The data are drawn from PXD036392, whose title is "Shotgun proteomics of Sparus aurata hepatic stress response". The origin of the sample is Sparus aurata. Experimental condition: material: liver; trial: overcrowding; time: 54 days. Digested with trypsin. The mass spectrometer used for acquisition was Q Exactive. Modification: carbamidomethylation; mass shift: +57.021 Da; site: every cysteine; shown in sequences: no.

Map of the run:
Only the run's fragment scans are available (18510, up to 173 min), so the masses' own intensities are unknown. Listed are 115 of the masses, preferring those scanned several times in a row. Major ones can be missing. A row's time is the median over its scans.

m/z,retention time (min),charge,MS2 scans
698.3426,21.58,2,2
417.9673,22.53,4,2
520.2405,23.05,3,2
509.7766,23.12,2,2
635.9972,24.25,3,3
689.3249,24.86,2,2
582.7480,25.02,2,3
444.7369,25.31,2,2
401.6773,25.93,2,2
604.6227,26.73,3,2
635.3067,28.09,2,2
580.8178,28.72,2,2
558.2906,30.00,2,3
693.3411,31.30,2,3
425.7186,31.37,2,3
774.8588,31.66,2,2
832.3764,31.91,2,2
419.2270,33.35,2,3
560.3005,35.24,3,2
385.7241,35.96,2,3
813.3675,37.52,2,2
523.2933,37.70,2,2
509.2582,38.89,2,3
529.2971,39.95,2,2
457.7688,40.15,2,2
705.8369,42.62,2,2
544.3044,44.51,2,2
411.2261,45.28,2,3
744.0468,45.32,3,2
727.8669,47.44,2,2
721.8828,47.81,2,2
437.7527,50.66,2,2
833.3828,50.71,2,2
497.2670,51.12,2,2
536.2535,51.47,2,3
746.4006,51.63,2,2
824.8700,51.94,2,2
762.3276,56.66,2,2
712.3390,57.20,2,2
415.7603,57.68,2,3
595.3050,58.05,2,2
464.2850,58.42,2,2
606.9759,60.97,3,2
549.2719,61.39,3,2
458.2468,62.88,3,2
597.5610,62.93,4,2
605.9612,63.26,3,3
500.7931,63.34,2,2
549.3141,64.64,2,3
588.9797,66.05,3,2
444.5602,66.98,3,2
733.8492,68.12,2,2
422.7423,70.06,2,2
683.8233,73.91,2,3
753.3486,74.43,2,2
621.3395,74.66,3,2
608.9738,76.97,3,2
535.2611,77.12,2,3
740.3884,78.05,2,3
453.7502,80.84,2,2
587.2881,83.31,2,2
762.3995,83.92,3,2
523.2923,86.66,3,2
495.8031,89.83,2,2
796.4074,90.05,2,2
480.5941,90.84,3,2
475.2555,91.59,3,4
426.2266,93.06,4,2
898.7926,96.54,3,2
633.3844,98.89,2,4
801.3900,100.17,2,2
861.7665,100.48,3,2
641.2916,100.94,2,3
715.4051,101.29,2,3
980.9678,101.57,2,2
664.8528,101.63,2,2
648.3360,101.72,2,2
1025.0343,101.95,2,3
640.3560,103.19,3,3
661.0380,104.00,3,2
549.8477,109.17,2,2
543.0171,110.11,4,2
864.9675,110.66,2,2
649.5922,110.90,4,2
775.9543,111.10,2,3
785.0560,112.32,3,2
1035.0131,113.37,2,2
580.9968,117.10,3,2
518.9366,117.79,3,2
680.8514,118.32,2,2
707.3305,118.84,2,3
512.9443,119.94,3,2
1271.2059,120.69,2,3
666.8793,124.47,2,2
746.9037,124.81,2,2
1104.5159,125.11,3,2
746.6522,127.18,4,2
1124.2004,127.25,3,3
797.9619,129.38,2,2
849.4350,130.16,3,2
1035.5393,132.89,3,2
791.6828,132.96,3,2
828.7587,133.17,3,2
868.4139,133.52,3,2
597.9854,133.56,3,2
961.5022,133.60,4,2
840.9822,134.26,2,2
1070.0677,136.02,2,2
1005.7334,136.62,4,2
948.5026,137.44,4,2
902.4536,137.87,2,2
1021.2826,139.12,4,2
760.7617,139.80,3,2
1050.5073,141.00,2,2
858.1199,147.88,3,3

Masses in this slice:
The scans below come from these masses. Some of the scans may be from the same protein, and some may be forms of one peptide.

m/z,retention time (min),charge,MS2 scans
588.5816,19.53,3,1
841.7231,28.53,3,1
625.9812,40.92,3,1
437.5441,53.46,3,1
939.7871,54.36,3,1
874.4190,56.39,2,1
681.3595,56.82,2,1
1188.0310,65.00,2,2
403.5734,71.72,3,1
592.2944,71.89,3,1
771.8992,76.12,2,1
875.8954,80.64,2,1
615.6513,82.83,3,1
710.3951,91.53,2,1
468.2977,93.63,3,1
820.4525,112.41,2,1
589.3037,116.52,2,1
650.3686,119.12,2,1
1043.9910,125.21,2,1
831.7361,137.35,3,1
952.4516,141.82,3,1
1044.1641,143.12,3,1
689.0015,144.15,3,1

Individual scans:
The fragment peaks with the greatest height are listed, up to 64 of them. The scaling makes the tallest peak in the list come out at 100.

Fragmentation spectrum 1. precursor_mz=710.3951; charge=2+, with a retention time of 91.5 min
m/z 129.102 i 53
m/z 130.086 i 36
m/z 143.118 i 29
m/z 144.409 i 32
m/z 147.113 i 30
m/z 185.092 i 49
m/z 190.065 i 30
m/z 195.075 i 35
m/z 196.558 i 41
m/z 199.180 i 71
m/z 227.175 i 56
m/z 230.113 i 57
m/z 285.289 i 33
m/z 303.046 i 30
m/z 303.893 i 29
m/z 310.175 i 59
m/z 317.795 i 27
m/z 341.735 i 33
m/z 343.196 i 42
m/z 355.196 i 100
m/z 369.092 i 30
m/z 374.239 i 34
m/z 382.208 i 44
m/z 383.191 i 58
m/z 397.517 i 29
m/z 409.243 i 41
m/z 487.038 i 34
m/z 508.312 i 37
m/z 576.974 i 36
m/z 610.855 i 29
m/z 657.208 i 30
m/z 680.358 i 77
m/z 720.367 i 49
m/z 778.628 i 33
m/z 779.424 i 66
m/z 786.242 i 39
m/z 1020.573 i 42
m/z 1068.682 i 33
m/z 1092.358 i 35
Leading candidate: QTGILQVGDVVYK
Assignment confidence: 0.99
Source protein: Mitochondrial amidoxime reducing component 1 (marc1, A0A671WUN7)
Fragment ions:
129.102,y1-H2O+
130.086,y1-NH3+
147.113,y1+
230.113,b2+
310.175,y2+
382.208,b4-H2O+
383.191,b4-NH3+
409.243,y3+
508.312,y4+
680.358,y6+
779.424,y7+
1020.573,y9+

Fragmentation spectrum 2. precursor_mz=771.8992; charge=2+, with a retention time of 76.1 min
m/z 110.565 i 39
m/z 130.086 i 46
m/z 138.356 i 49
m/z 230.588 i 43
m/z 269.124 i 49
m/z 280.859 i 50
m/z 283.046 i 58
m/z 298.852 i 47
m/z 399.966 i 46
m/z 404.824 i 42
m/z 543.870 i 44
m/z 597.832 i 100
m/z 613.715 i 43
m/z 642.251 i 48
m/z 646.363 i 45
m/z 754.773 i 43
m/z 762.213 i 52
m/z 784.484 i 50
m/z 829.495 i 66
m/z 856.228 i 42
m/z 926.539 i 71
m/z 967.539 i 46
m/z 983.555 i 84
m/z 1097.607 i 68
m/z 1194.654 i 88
Leading candidate: SSSSPGGGPPPIVTFR
Assignment confidence: 0.90
Source protein: a variant or close relative of Alpha-2-macroglobulin domain-containing protein (LOC115568597, A0A671V1M2)
Fragment ions:
269.124,internal PGGG
597.832,y12++
829.495,y7+
926.539,y8+
983.555,y9+
1097.607,y11+
1194.654,y12+

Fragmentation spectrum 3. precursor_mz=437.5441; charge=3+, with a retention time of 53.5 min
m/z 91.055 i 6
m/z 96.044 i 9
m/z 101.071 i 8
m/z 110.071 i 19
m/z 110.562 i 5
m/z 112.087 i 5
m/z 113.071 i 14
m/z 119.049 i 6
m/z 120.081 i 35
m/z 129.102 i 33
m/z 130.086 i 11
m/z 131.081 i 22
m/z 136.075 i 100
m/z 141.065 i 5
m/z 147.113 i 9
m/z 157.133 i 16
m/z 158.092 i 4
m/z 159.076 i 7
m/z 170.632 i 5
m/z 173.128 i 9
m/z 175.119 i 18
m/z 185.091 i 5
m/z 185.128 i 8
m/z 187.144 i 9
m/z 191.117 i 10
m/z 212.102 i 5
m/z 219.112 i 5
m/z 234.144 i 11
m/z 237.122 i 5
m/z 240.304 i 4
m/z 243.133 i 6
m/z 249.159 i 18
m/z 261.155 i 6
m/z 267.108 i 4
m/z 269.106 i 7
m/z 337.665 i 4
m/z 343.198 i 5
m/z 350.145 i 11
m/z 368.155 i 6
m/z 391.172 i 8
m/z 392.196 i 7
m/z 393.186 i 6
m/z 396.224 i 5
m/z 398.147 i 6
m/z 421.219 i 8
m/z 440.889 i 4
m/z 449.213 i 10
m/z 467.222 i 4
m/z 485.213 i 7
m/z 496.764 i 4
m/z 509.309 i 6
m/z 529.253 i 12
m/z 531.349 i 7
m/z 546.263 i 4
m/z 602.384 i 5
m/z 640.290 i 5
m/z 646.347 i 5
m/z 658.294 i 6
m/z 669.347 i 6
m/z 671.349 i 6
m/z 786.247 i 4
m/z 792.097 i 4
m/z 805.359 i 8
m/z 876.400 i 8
Leading candidate: GTYLAFEHMNK
Assignment confidence: 0.99
Source protein: 15-hydroxyprostaglandin dehydrogenase [NAD(+)] (zgc:56585, A0A671YDM0)
Fragment ions:
110.071,immonium H
120.081,immonium F
129.102,y1-H2O+
130.086,y1-NH3+
131.081,y2++
136.075,immonium Y
141.065,b2-H2O+
147.113,y1+
157.133,internal LA-CO
159.076,b2+
185.128,internal LA
191.117,internal AF-CO
219.112,internal AF
261.155,y2+
267.108,internal EH
269.106,internal HM
392.196,y3+
398.147,internal EHM
485.213,internal AFEH
529.253,y4+
640.290,y5-H2O+
658.294,y5+
805.359,y6+
876.400,y7+

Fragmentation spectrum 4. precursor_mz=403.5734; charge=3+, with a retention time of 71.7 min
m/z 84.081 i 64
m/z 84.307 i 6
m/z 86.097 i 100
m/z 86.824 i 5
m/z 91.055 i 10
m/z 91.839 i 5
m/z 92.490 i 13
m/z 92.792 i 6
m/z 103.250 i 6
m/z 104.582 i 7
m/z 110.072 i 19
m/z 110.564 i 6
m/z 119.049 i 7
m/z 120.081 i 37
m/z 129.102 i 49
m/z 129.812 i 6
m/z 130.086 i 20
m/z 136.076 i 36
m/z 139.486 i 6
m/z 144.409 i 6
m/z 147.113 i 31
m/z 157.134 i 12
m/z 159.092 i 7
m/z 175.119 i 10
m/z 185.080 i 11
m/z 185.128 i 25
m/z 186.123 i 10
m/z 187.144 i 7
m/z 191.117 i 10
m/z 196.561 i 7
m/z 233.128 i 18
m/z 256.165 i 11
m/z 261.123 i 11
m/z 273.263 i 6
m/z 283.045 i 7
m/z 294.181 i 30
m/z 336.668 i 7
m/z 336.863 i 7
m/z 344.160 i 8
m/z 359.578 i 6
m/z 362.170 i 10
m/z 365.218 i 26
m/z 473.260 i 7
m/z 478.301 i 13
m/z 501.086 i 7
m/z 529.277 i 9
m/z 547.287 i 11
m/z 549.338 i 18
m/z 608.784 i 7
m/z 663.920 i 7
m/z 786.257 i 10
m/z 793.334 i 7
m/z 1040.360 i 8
Leading candidate: GKPYTIALAFK
Assignment confidence: 0.99
Source protein: 5-formyltetrahydrofolate cyclo-ligase (MTHFS, A0A671THV6)
Fragment ions:
84.081,immonium K-NH3
86.097,immonium L/I
120.081,immonium F
129.102,y1-H2O+
130.086,y1-NH3+
136.076,immonium Y
147.113,y1+
157.134,internal IA-CO
185.128,internal IA
186.123,b2+
233.128,internal PY-CO
256.165,internal ALA
261.123,internal PY
294.181,y2+
344.160,internal PYT-H2O
362.170,internal PYT
365.218,y3+
478.301,y4+
529.277,b5-H2O+
547.287,b5+
549.338,y5+

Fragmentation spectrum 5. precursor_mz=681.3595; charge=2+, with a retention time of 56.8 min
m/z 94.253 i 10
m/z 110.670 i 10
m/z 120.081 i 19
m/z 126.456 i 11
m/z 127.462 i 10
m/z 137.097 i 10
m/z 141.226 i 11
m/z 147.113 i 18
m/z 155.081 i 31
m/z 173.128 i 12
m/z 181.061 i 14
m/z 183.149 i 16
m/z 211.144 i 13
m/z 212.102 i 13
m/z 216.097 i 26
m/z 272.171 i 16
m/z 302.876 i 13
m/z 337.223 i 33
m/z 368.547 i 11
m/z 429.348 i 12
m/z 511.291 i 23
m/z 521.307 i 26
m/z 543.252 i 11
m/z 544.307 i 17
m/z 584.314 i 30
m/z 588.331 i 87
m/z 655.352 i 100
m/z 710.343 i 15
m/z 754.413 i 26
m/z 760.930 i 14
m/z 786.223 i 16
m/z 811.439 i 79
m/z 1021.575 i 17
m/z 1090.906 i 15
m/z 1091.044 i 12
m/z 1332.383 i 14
Leading candidate: GEPGPLGVAGPTGPR
Assignment confidence: 0.99
Source protein: Collagen, type I, alpha 1b (COL1A1, A0A671YFV1)
Fragment ions:
155.081,internal PG
183.149,internal PL-CO
211.144,internal PL
272.171,y2+
511.291,y11++
521.307,internal PGPLGV
584.314,y6+
588.331,y13++
655.352,y7+
754.413,y8+
811.439,y9+
1021.575,y11+

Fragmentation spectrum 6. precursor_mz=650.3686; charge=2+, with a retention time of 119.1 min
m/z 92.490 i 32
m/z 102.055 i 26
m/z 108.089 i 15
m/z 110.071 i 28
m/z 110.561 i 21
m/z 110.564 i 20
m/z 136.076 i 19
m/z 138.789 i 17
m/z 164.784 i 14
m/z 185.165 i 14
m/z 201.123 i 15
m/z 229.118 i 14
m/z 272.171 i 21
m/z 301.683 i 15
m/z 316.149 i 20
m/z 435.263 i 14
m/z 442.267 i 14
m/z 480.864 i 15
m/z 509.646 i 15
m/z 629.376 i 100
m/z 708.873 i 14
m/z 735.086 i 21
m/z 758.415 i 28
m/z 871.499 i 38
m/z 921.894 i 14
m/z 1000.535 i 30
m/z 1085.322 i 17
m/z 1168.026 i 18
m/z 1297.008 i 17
Leading candidate: LSVEIEPLFPR
Assignment confidence: 0.99
Source protein: Mitochondrial amidoxime reducing component 1 (marc1, A0A671WUN7)
Fragment ions:
102.055,immonium E
201.123,b2+
272.171,y2+
316.149,internal SVE
629.376,y5+
758.415,y6+
871.499,y7+
1000.535,y8+

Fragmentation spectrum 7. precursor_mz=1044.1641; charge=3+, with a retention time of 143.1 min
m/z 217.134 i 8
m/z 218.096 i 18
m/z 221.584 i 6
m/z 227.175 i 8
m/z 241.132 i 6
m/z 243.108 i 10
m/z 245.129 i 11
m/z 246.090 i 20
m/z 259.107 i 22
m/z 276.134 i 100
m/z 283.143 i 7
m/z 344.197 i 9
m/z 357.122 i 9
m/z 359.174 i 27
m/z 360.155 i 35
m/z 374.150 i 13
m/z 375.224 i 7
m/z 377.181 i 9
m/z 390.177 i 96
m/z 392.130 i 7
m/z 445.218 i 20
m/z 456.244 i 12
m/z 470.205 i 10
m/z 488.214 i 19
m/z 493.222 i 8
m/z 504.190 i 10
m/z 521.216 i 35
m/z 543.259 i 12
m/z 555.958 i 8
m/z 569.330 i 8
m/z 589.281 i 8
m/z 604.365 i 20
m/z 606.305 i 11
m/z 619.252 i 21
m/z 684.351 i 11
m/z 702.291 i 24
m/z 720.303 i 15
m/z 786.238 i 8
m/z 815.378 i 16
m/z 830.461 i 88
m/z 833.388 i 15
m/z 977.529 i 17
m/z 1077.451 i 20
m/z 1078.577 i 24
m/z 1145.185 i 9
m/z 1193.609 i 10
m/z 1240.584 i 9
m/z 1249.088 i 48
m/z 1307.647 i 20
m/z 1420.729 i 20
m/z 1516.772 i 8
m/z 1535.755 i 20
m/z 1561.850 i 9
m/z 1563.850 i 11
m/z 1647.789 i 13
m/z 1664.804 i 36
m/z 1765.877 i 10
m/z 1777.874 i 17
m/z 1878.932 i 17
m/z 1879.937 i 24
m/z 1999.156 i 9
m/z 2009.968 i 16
Leading candidate: FQNMIPFDQMTIEDLNDTFPETKLDK
Assignment confidence: 0.99
Source protein: ATP synthase subunit d, mitochondrial (LOC115584057, A0A671TY78)
Fragment ions:
217.134,internal PF-CO
218.096,internal NM-CO
243.108,internal QN
245.129,internal PF
246.090,internal NM
259.107,b2-NH3+
276.134,b2+
359.174,internal NMI
360.155,internal PFD
374.150,internal QNM
375.224,y3+
390.177,b3+
456.244,internal PETK
488.214,internal PFDQ
493.222,a4+
504.190,b4-NH3+
521.216,b4+
569.330,internal PETKL
604.365,y5+
619.252,internal PFDQM
684.351,internal PETKLD
720.303,internal PFDQMT
830.461,y7+
977.529,y8+
1078.577,y9+
1193.609,y10+
1240.584,y21-NH3++
1249.088,y21++
1307.647,y11+
1420.729,y12+
1535.755,y13+
1664.804,y14+
1777.874,y15+
1878.932,y16+
1879.937,y16+ isotope
2009.968,y17+

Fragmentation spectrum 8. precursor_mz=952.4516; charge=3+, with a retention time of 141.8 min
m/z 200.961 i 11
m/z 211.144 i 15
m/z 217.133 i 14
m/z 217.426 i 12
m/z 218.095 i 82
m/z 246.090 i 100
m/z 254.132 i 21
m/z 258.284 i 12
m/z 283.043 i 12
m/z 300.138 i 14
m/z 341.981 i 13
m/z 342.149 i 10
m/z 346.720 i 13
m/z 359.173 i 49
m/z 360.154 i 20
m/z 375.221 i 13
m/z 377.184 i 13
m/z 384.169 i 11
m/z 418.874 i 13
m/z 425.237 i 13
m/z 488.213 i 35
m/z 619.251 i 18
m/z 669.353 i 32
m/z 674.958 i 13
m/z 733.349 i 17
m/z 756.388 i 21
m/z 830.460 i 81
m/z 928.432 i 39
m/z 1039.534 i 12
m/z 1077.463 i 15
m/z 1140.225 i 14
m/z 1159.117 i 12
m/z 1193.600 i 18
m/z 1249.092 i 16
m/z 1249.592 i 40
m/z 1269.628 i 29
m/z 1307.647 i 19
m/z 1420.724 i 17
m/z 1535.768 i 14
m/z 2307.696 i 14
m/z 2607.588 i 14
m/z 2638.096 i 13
Against scan 7, the neutral mass is about 275.14 Da lighter. The peaks in common include that scan's y3+, y7+, y10+, y11+, y12+, y13+ and y21++.
Leading candidate: NMIPFDQMTIEDLNDTFPETKLDK
Assignment confidence: 0.90
Source protein: ATP synthase subunit d, mitochondrial (LOC115584057, A0A671TY78)
Fragment ions:
211.144,internal IP
218.095,a2+
246.090,b2+
342.149,b3-NH3+
359.173,b3+
360.154,internal PFD
375.221,y3+
488.213,internal PFDQ
619.251,internal PFDQM
830.460,y7+
1193.600,y10+
1249.092,y21++
1249.592,y21++ isotope
1307.647,y11+
1420.724,y12+
1535.768,y13+

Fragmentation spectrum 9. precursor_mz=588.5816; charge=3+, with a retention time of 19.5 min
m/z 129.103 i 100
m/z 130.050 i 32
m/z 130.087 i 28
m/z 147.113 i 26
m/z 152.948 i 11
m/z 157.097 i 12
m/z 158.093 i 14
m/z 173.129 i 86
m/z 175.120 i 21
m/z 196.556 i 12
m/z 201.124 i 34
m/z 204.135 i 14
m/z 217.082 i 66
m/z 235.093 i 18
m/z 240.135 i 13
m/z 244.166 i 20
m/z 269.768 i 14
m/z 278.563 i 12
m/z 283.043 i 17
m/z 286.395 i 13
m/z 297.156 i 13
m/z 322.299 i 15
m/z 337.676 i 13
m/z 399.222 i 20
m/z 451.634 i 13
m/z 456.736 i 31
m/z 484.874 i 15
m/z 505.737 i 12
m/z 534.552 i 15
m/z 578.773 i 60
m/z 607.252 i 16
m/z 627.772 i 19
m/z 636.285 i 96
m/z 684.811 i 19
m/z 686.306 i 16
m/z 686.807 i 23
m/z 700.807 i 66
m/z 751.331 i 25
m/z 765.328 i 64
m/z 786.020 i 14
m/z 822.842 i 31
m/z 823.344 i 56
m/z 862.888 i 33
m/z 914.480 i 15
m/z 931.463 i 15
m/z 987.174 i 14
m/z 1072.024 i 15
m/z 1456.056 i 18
Leading candidate: RVVGNRDDEDDEEDT
Assignment confidence: 0.99
Source protein: Thioredoxin-related transmembrane protein 1 (TMX1, A0A671WCC4)
Fragment ions:
217.082,y2-H2O+
235.093,y2+
399.222,b7++
456.736,b8++
578.773,b10++
627.772,b11-NH3++
636.285,b11++
700.807,b12++
765.328,b13++
822.842,b14++
823.344,b14++ isotope

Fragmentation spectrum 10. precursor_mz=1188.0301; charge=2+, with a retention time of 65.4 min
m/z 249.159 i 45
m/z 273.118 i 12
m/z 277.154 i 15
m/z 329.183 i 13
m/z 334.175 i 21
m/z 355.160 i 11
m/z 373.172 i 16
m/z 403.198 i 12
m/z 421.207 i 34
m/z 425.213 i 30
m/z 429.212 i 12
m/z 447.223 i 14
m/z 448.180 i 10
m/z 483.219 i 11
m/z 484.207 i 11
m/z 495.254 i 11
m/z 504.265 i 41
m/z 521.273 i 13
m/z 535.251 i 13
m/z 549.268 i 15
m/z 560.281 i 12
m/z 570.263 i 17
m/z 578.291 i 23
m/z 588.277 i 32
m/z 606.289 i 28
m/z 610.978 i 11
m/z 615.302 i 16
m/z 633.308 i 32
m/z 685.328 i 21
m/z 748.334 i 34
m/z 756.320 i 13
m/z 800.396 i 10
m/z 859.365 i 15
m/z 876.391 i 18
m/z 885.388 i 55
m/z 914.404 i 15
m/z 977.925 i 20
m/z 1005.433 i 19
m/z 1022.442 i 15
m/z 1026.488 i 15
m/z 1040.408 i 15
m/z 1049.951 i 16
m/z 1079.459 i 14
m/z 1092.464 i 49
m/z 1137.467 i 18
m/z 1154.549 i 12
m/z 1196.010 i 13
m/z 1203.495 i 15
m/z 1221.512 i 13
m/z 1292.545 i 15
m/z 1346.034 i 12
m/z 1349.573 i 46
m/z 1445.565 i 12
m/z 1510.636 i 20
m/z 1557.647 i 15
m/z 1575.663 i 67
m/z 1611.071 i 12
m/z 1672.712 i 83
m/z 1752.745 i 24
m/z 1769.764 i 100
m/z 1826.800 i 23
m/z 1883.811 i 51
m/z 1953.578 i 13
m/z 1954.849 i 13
Leading candidate: LYGSAGGPPPEGAESEQDEKDEL
Assignment confidence: 0.99
Source protein: Endoplasmic reticulum chaperone BIP (HSPA5, A0A671V0X6)
Fragment ions:
249.159,a2+
273.118,internal GSAG
277.154,b2+
334.175,b3+
355.160,internal PEGA
373.172,internal DEK
403.198,b4-H2O+
421.207,b4+
504.265,y4+
521.273,a6+
549.268,b6+
578.291,a7+
588.277,b7-H2O+
606.289,b7+
615.302,y5-H2O+
633.308,y5+
685.328,b8-H2O+
748.334,y6+
800.396,b9+
859.365,y7-NH3+
876.391,y7+
885.388,y16++
977.925,y19++
1005.433,y8+
1026.488,b11+
1049.951,y21++
1092.464,y9+
1154.549,b13+
1203.495,y10-H2O+
1221.512,y10+
1292.545,y11+
1349.573,y12+
1557.647,y14-H2O+
1575.663,y14+
1672.712,y15+
1752.745,y16-NH3+
1769.764,y16+
1826.800,y17+
1883.811,y18+
1954.849,y19+

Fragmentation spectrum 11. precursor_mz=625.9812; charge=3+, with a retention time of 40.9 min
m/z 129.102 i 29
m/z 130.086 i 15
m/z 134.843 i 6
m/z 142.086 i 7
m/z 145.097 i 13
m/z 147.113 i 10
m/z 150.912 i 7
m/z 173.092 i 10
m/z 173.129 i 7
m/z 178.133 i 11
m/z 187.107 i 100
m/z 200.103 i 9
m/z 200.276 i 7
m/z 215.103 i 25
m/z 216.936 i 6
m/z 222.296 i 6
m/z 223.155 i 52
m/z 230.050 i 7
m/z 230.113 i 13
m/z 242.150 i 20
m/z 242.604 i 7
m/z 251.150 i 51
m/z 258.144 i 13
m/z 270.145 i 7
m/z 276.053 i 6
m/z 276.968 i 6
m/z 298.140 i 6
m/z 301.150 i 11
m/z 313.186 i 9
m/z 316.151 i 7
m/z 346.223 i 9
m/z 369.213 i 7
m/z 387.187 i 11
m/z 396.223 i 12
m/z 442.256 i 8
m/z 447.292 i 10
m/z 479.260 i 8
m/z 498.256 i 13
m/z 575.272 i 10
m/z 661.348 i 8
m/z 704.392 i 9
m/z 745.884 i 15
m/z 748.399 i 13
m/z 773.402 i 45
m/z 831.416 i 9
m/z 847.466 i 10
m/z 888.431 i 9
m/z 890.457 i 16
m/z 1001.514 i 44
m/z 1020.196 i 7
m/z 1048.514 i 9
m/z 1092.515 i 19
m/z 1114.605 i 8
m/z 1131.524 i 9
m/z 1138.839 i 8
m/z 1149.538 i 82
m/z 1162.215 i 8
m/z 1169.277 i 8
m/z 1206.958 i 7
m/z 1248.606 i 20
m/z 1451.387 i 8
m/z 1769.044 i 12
Leading candidate: DVTAGALVGSDGEEQTAKK
Assignment confidence: 0.99
Source protein: Vitamin K-dependent gamma-carboxylase (GGCX, A1KXW0)
Fragment ions:
129.102,y1-H2O+
130.086,y1-NH3+
147.113,y1+
187.107,a2+
200.103,internal AGA
215.103,b2+
230.113,internal TAG
242.150,internal GAL
298.140,b3-H2O+
301.150,internal QTA
313.186,internal AGAL
316.151,b3+
387.187,b4+
447.292,y4+
575.272,y11++
704.392,y6+
831.416,y17++
890.457,y8+
1092.515,y10+
1131.524,y11-H2O+
1149.538,y11+
1248.606,y12+

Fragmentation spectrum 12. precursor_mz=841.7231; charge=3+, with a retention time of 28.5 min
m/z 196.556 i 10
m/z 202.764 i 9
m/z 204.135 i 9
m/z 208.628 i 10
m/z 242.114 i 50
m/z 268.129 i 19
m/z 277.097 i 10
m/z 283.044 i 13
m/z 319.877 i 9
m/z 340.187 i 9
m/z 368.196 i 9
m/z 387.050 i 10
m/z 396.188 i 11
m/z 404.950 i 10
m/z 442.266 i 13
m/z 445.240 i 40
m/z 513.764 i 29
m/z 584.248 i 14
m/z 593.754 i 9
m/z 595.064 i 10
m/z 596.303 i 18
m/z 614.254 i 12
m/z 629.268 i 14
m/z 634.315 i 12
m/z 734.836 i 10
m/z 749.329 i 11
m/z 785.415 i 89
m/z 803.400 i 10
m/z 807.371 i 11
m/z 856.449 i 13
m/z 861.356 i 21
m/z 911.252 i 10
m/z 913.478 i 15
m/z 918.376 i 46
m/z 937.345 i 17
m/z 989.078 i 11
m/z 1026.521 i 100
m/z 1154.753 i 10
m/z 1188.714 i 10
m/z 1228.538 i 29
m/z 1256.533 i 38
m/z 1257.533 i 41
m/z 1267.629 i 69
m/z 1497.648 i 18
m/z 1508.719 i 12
Leading candidate: GDRGESGMAGPP[Oxidation]GAP[Oxidation]GAP[Oxidation]GAP[Oxidation]GAVGPSGK
Assignment confidence: 0.35
Source protein: Collagen, type I, alpha 1b (COL1A1, A0A671YFV1), if the peptide is right
Fragment ions:
204.135,y2+
242.114,internal P[Oxidation]GA
268.129,internal GPP[Oxidation]
445.240,y5+
513.764,y12++
584.248,b6-H2O+
634.315,y15++
749.329,b17++
785.415,y9+
803.400,y19++
856.449,y10+
861.356,b9+
913.478,y11+
918.376,b10+
1026.521,y12+
1228.538,a14+
1256.533,b14+
1257.533,b14+ isotope
1267.629,y15+
1497.648,b17+
1508.719,y18+

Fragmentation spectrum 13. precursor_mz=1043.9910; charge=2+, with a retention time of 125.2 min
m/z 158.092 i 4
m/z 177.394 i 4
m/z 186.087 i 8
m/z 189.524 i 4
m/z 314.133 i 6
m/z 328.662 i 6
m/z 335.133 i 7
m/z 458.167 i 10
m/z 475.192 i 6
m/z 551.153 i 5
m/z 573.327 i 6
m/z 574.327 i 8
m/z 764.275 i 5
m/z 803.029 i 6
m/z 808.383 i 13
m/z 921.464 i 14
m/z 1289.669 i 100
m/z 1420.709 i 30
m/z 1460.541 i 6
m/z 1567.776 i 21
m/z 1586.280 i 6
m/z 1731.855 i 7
Leading candidate: NANGYFMPATVISGISDSSR
Assignment confidence: 0.90
Source protein: 2-aminomuconic semialdehyde dehydrogenase (ALDH8A1, A0A671W9X5)
Fragment ions:
158.092,a2+
186.087,b2+
335.133,internal NGY
808.383,y8+
921.464,y9+
1289.669,y13+
1420.709,y14+
1567.776,y15+

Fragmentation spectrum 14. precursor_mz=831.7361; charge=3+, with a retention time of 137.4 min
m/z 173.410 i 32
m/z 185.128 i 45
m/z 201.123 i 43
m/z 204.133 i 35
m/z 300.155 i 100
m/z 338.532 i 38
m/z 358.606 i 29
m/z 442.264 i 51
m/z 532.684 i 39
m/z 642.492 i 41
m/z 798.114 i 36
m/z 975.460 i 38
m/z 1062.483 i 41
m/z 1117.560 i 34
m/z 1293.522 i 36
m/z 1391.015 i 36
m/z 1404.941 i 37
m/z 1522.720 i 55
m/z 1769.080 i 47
Leading candidate: LADLMEANLEEFVQAESRDQGK
Assignment confidence: 0.90
Source protein: 2-aminomuconic semialdehyde dehydrogenase (ALDH8A1, A0A671W9X5)
Fragment ions:
185.128,b2+
204.133,y2+
300.155,b3+
975.460,y17++
1117.560,y10+
1522.720,y13+

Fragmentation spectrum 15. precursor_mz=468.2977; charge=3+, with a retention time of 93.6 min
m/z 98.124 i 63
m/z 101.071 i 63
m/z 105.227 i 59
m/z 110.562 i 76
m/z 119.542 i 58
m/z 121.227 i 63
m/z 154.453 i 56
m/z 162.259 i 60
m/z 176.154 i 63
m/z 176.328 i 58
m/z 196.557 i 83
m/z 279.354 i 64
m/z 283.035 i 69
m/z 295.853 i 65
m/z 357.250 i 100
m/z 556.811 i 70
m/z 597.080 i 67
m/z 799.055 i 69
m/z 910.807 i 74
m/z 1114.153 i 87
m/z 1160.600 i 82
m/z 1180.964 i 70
Leading candidate: VGVVSQLLIHPLK
Assignment confidence: 0.60
Source protein: Mitochondrial amidoxime reducing component 1 (marc1, A0A671WUN7), if the peptide is right
Fragment ions:
101.071,immonium Q
357.250,y3+

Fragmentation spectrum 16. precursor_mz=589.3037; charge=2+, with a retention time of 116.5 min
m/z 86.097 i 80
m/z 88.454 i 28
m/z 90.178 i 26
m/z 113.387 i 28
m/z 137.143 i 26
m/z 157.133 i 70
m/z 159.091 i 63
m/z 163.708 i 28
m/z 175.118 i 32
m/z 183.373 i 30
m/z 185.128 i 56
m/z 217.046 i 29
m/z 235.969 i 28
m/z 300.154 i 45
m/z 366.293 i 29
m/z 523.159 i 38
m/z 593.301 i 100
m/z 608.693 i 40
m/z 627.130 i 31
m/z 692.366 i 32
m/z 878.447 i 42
Leading candidate: ALDWVAFAER
Assignment confidence: 0.99
Source protein: ATP synthase subunit d, mitochondrial (LOC115584057, A0A671TY78)
Fragment ions:
86.097,immonium L/I
157.133,a2+
159.091,immonium W
175.118,y1+
185.128,b2+
300.154,b3+
593.301,y5+
692.366,y6+
878.447,y7+

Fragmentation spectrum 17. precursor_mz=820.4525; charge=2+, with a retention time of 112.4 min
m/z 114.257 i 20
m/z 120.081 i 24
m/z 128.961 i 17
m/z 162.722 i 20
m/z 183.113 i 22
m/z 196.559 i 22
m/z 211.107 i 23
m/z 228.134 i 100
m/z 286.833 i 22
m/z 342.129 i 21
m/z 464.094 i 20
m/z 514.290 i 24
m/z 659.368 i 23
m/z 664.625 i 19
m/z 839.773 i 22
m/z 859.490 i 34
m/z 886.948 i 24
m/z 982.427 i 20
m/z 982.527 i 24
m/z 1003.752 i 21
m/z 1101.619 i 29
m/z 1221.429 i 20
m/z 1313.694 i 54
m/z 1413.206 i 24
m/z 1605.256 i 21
Leading candidate: INVPDEISLGQDVIK
Assignment confidence: 0.90
Source protein: Alpha-2-macroglobulin domain-containing protein (LOC115568597, A0A671V1M2)
Fragment ions:
211.107,b2-NH3+
228.134,b2+
342.129,internal PDE
659.368,y6+
859.490,y8+
1101.619,y10+
1313.694,y12+

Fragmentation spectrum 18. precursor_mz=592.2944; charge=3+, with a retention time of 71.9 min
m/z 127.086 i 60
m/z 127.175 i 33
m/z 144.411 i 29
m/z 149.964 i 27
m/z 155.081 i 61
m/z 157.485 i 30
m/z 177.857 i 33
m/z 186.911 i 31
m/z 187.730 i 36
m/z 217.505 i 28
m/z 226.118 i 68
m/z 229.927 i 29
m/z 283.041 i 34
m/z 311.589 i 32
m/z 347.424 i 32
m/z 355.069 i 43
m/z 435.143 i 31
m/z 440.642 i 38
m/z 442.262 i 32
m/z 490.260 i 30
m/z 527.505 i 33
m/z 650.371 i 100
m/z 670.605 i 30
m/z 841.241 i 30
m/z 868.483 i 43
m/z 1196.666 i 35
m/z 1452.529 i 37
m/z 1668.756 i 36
Leading candidate: GPAYMTTGQFAPHALGR
Assignment confidence: 0.90
Source protein: 5'-3' exoribonuclease (XRN2, A0A671WZZ8)
Fragment ions:
127.086,a2+
155.081,b2+
226.118,b3+
490.260,y9-NH3++
650.371,y6+
868.483,y8+

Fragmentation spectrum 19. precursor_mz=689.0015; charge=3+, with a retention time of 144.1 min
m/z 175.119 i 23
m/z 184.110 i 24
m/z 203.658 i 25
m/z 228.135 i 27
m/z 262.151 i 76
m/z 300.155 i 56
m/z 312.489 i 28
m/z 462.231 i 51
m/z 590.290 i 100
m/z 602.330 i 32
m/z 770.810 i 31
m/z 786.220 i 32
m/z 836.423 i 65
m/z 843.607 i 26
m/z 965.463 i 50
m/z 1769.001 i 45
Leading candidate: LADLMEANLEEFVQAESR
Assignment confidence: 0.90
Source protein: 2-aminomuconic semialdehyde dehydrogenase (ALDH8A1, A0A671W9X5)
Fragment ions:
175.119,y1+
228.135,internal NL
262.151,y2+
300.155,b3+
462.231,y4+
590.290,y5+
836.423,y7+
965.463,y8+

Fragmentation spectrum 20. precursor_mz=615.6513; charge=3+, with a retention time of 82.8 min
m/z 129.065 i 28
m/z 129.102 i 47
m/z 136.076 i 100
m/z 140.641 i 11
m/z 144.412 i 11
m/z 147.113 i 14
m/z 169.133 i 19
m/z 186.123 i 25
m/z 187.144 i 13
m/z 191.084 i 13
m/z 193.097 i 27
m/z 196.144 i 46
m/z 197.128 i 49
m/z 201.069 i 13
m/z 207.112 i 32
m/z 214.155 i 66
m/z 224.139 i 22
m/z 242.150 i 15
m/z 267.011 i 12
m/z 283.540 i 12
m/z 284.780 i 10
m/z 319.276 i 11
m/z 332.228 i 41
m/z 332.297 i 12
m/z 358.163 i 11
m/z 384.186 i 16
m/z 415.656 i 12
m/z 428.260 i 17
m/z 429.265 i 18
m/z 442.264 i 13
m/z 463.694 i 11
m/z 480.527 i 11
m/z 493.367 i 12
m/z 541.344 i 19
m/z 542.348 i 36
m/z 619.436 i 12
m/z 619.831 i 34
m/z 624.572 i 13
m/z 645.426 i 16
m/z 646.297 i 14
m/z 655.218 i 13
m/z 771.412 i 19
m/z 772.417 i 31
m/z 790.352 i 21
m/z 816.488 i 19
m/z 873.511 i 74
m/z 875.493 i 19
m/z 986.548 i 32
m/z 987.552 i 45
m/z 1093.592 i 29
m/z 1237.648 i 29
Leading candidate: unassigned

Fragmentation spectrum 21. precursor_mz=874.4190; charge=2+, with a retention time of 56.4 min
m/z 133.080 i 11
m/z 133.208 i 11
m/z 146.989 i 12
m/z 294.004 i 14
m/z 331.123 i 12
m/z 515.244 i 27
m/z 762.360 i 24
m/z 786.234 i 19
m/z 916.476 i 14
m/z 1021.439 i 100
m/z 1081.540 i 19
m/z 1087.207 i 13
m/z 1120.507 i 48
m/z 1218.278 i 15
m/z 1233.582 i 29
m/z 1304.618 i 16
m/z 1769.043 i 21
Relative to scan 11, the neutral mass is about 128.10 Da lighter. Moved by the same mass: scan 11's y8+ to 762.360 (y7+ here), y11+ to 1021.439 (y10+ here), y12+ to 1120.507 (y11+ here).
Leading candidate: DVTAGALVGSDGEEQTAK
Assignment confidence: 0.90
Source protein: Vitamin K-dependent gamma-carboxylase (GGCX, A1KXW0)
Fragment ions:
515.244,b6+
762.360,y7+
1021.439,y10+
1120.507,y11+
1233.582,y12+
1304.618,y13+

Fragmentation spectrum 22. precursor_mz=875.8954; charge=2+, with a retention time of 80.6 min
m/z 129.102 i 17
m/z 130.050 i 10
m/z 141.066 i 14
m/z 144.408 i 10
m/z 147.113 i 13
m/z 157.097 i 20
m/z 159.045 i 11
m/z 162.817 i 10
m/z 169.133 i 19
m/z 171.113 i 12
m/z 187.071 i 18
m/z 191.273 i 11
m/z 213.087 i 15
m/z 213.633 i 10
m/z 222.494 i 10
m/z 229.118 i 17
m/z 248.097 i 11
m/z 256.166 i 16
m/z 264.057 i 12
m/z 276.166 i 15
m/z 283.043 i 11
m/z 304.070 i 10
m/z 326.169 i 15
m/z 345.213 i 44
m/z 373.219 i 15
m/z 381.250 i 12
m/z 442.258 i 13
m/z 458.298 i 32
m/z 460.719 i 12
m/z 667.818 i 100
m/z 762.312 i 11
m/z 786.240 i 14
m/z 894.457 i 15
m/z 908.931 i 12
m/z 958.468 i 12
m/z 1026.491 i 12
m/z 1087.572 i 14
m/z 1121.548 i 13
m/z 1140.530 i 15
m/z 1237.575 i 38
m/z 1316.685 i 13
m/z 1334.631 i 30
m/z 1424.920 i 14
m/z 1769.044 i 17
Leading candidate: EGETPPDMSAYDLPTK
Assignment confidence: 0.99
Source protein: Inter-alpha-trypsin inhibitor heavy chain 3b, tandem duplicate 2 (itih3b.2, A0A671YDN4)
Fragment ions:
129.102,y1-H2O+
147.113,y1+
187.071,b2+
326.169,internal DLP
345.213,y3+
458.298,y4+
667.818,y12++
894.457,y8+
1140.530,y10+
1237.575,y11+
1334.631,y12+

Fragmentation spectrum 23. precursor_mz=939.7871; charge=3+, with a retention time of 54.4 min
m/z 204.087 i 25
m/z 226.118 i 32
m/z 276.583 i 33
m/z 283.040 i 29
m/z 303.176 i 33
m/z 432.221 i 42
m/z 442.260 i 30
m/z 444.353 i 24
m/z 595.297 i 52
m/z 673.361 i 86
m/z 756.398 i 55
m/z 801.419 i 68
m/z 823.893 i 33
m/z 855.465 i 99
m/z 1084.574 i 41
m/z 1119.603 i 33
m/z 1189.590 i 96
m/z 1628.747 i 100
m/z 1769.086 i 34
Leading candidate: VRDTGVQVTQGQEDDPQYQQLEQR
Assignment confidence: 0.90
Source protein: Spectrin beta chain (SPTB, A0A671YX31)
Fragment ions:
226.118,internal PQ
303.176,y2+
432.221,y3+
595.297,y9++
673.361,y5+
756.398,b7+
801.419,y6+
855.465,b8+
1084.574,b10+
1189.590,y9+
1628.747,b15+

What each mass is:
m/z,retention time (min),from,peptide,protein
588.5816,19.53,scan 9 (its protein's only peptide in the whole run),RVVGNRDDEDDEEDT,TMX1 (rests on one peptide)
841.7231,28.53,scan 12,GDRGESGMAGPP[Oxidation]GAP[Oxidation]GAP[Oxidation]GAP[Oxidation]GAVGPSGK (only a guess),"COL1A1, if the peptide is right"
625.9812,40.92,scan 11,DVTAGALVGSDGEEQTAKK,GGCX
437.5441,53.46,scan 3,GTYLAFEHMNK,15-hydroxyprostaglandin dehydrogenase [NAD(+)] (A0A671YDM0)
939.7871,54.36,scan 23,VRDTGVQVTQGQEDDPQYQQLEQR,SPTB
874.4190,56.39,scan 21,DVTAGALVGSDGEEQTAK,GGCX
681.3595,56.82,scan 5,GEPGPLGVAGPTGPR,COL1A1
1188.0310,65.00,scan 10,LYGSAGGPPPEGAESEQDEKDEL,HSPA5
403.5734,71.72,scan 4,GKPYTIALAFK,MTHFS
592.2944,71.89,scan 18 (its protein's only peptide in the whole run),GPAYMTTGQFAPHALGR,XRN2 (rests on one peptide)
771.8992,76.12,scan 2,SSSSPGGGPPPIVTFR,a variant or close relative of Alpha-2-macroglobulin domain-containing protein (A0A671V1M2)
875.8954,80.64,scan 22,EGETPPDMSAYDLPTK,itih3b.2
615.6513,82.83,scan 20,unknown,-
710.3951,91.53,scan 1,QTGILQVGDVVYK,marc1
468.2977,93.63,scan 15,VGVVSQLLIHPLK (uncertain),"marc1, if the peptide is right"
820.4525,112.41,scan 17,INVPDEISLGQDVIK,Alpha-2-macroglobulin domain-containing protein (A0A671V1M2)
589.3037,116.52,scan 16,ALDWVAFAER,"ATP synthase subunit d, mitochondrial (A0A671TY78)"
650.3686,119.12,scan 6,LSVEIEPLFPR,marc1
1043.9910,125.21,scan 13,NANGYFMPATVISGISDSSR,ALDH8A1
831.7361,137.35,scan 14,LADLMEANLEEFVQAESRDQGK,ALDH8A1
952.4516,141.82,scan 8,NMIPFDQMTIEDLNDTFPETKLDK,"ATP synthase subunit d, mitochondrial (A0A671TY78)"
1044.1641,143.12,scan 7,FQNMIPFDQMTIEDLNDTFPETKLDK,"ATP synthase subunit d, mitochondrial (A0A671TY78)"
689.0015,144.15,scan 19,LADLMEANLEEFVQAESR,ALDH8A1

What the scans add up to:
- Scans 1 and 6: 2 peptides of Mitochondrial amidoxime reducing component 1 (marc1, A0A671WUN7). These scans cover residues 183-193 and 314-326 of its 329 residues. Scan 15 may belong here too.
- Scans 2 and 17: 2 peptides of Alpha-2-macroglobulin domain-containing protein (LOC115568597, A0A671V1M2) or of its close relatives.
- Scans 7, 8 and 16: 3 peptides of ATP synthase subunit d, mitochondrial (LOC115584057, A0A671TY78). These scans cover residues 33-42 and 145-170 of its 184 residues.
- Scans 11 and 21: 2 peptides of Vitamin K-dependent gamma-carboxylase (GGCX, A1KXW0). These scans cover residues 5-23 of its 763 residues.
- Scans 13, 14 and 19: 3 peptides of 2-aminomuconic semialdehyde dehydrogenase (ALDH8A1, A0A671W9X5). These scans cover residues 77-98 and 368-387 of its 488 residues.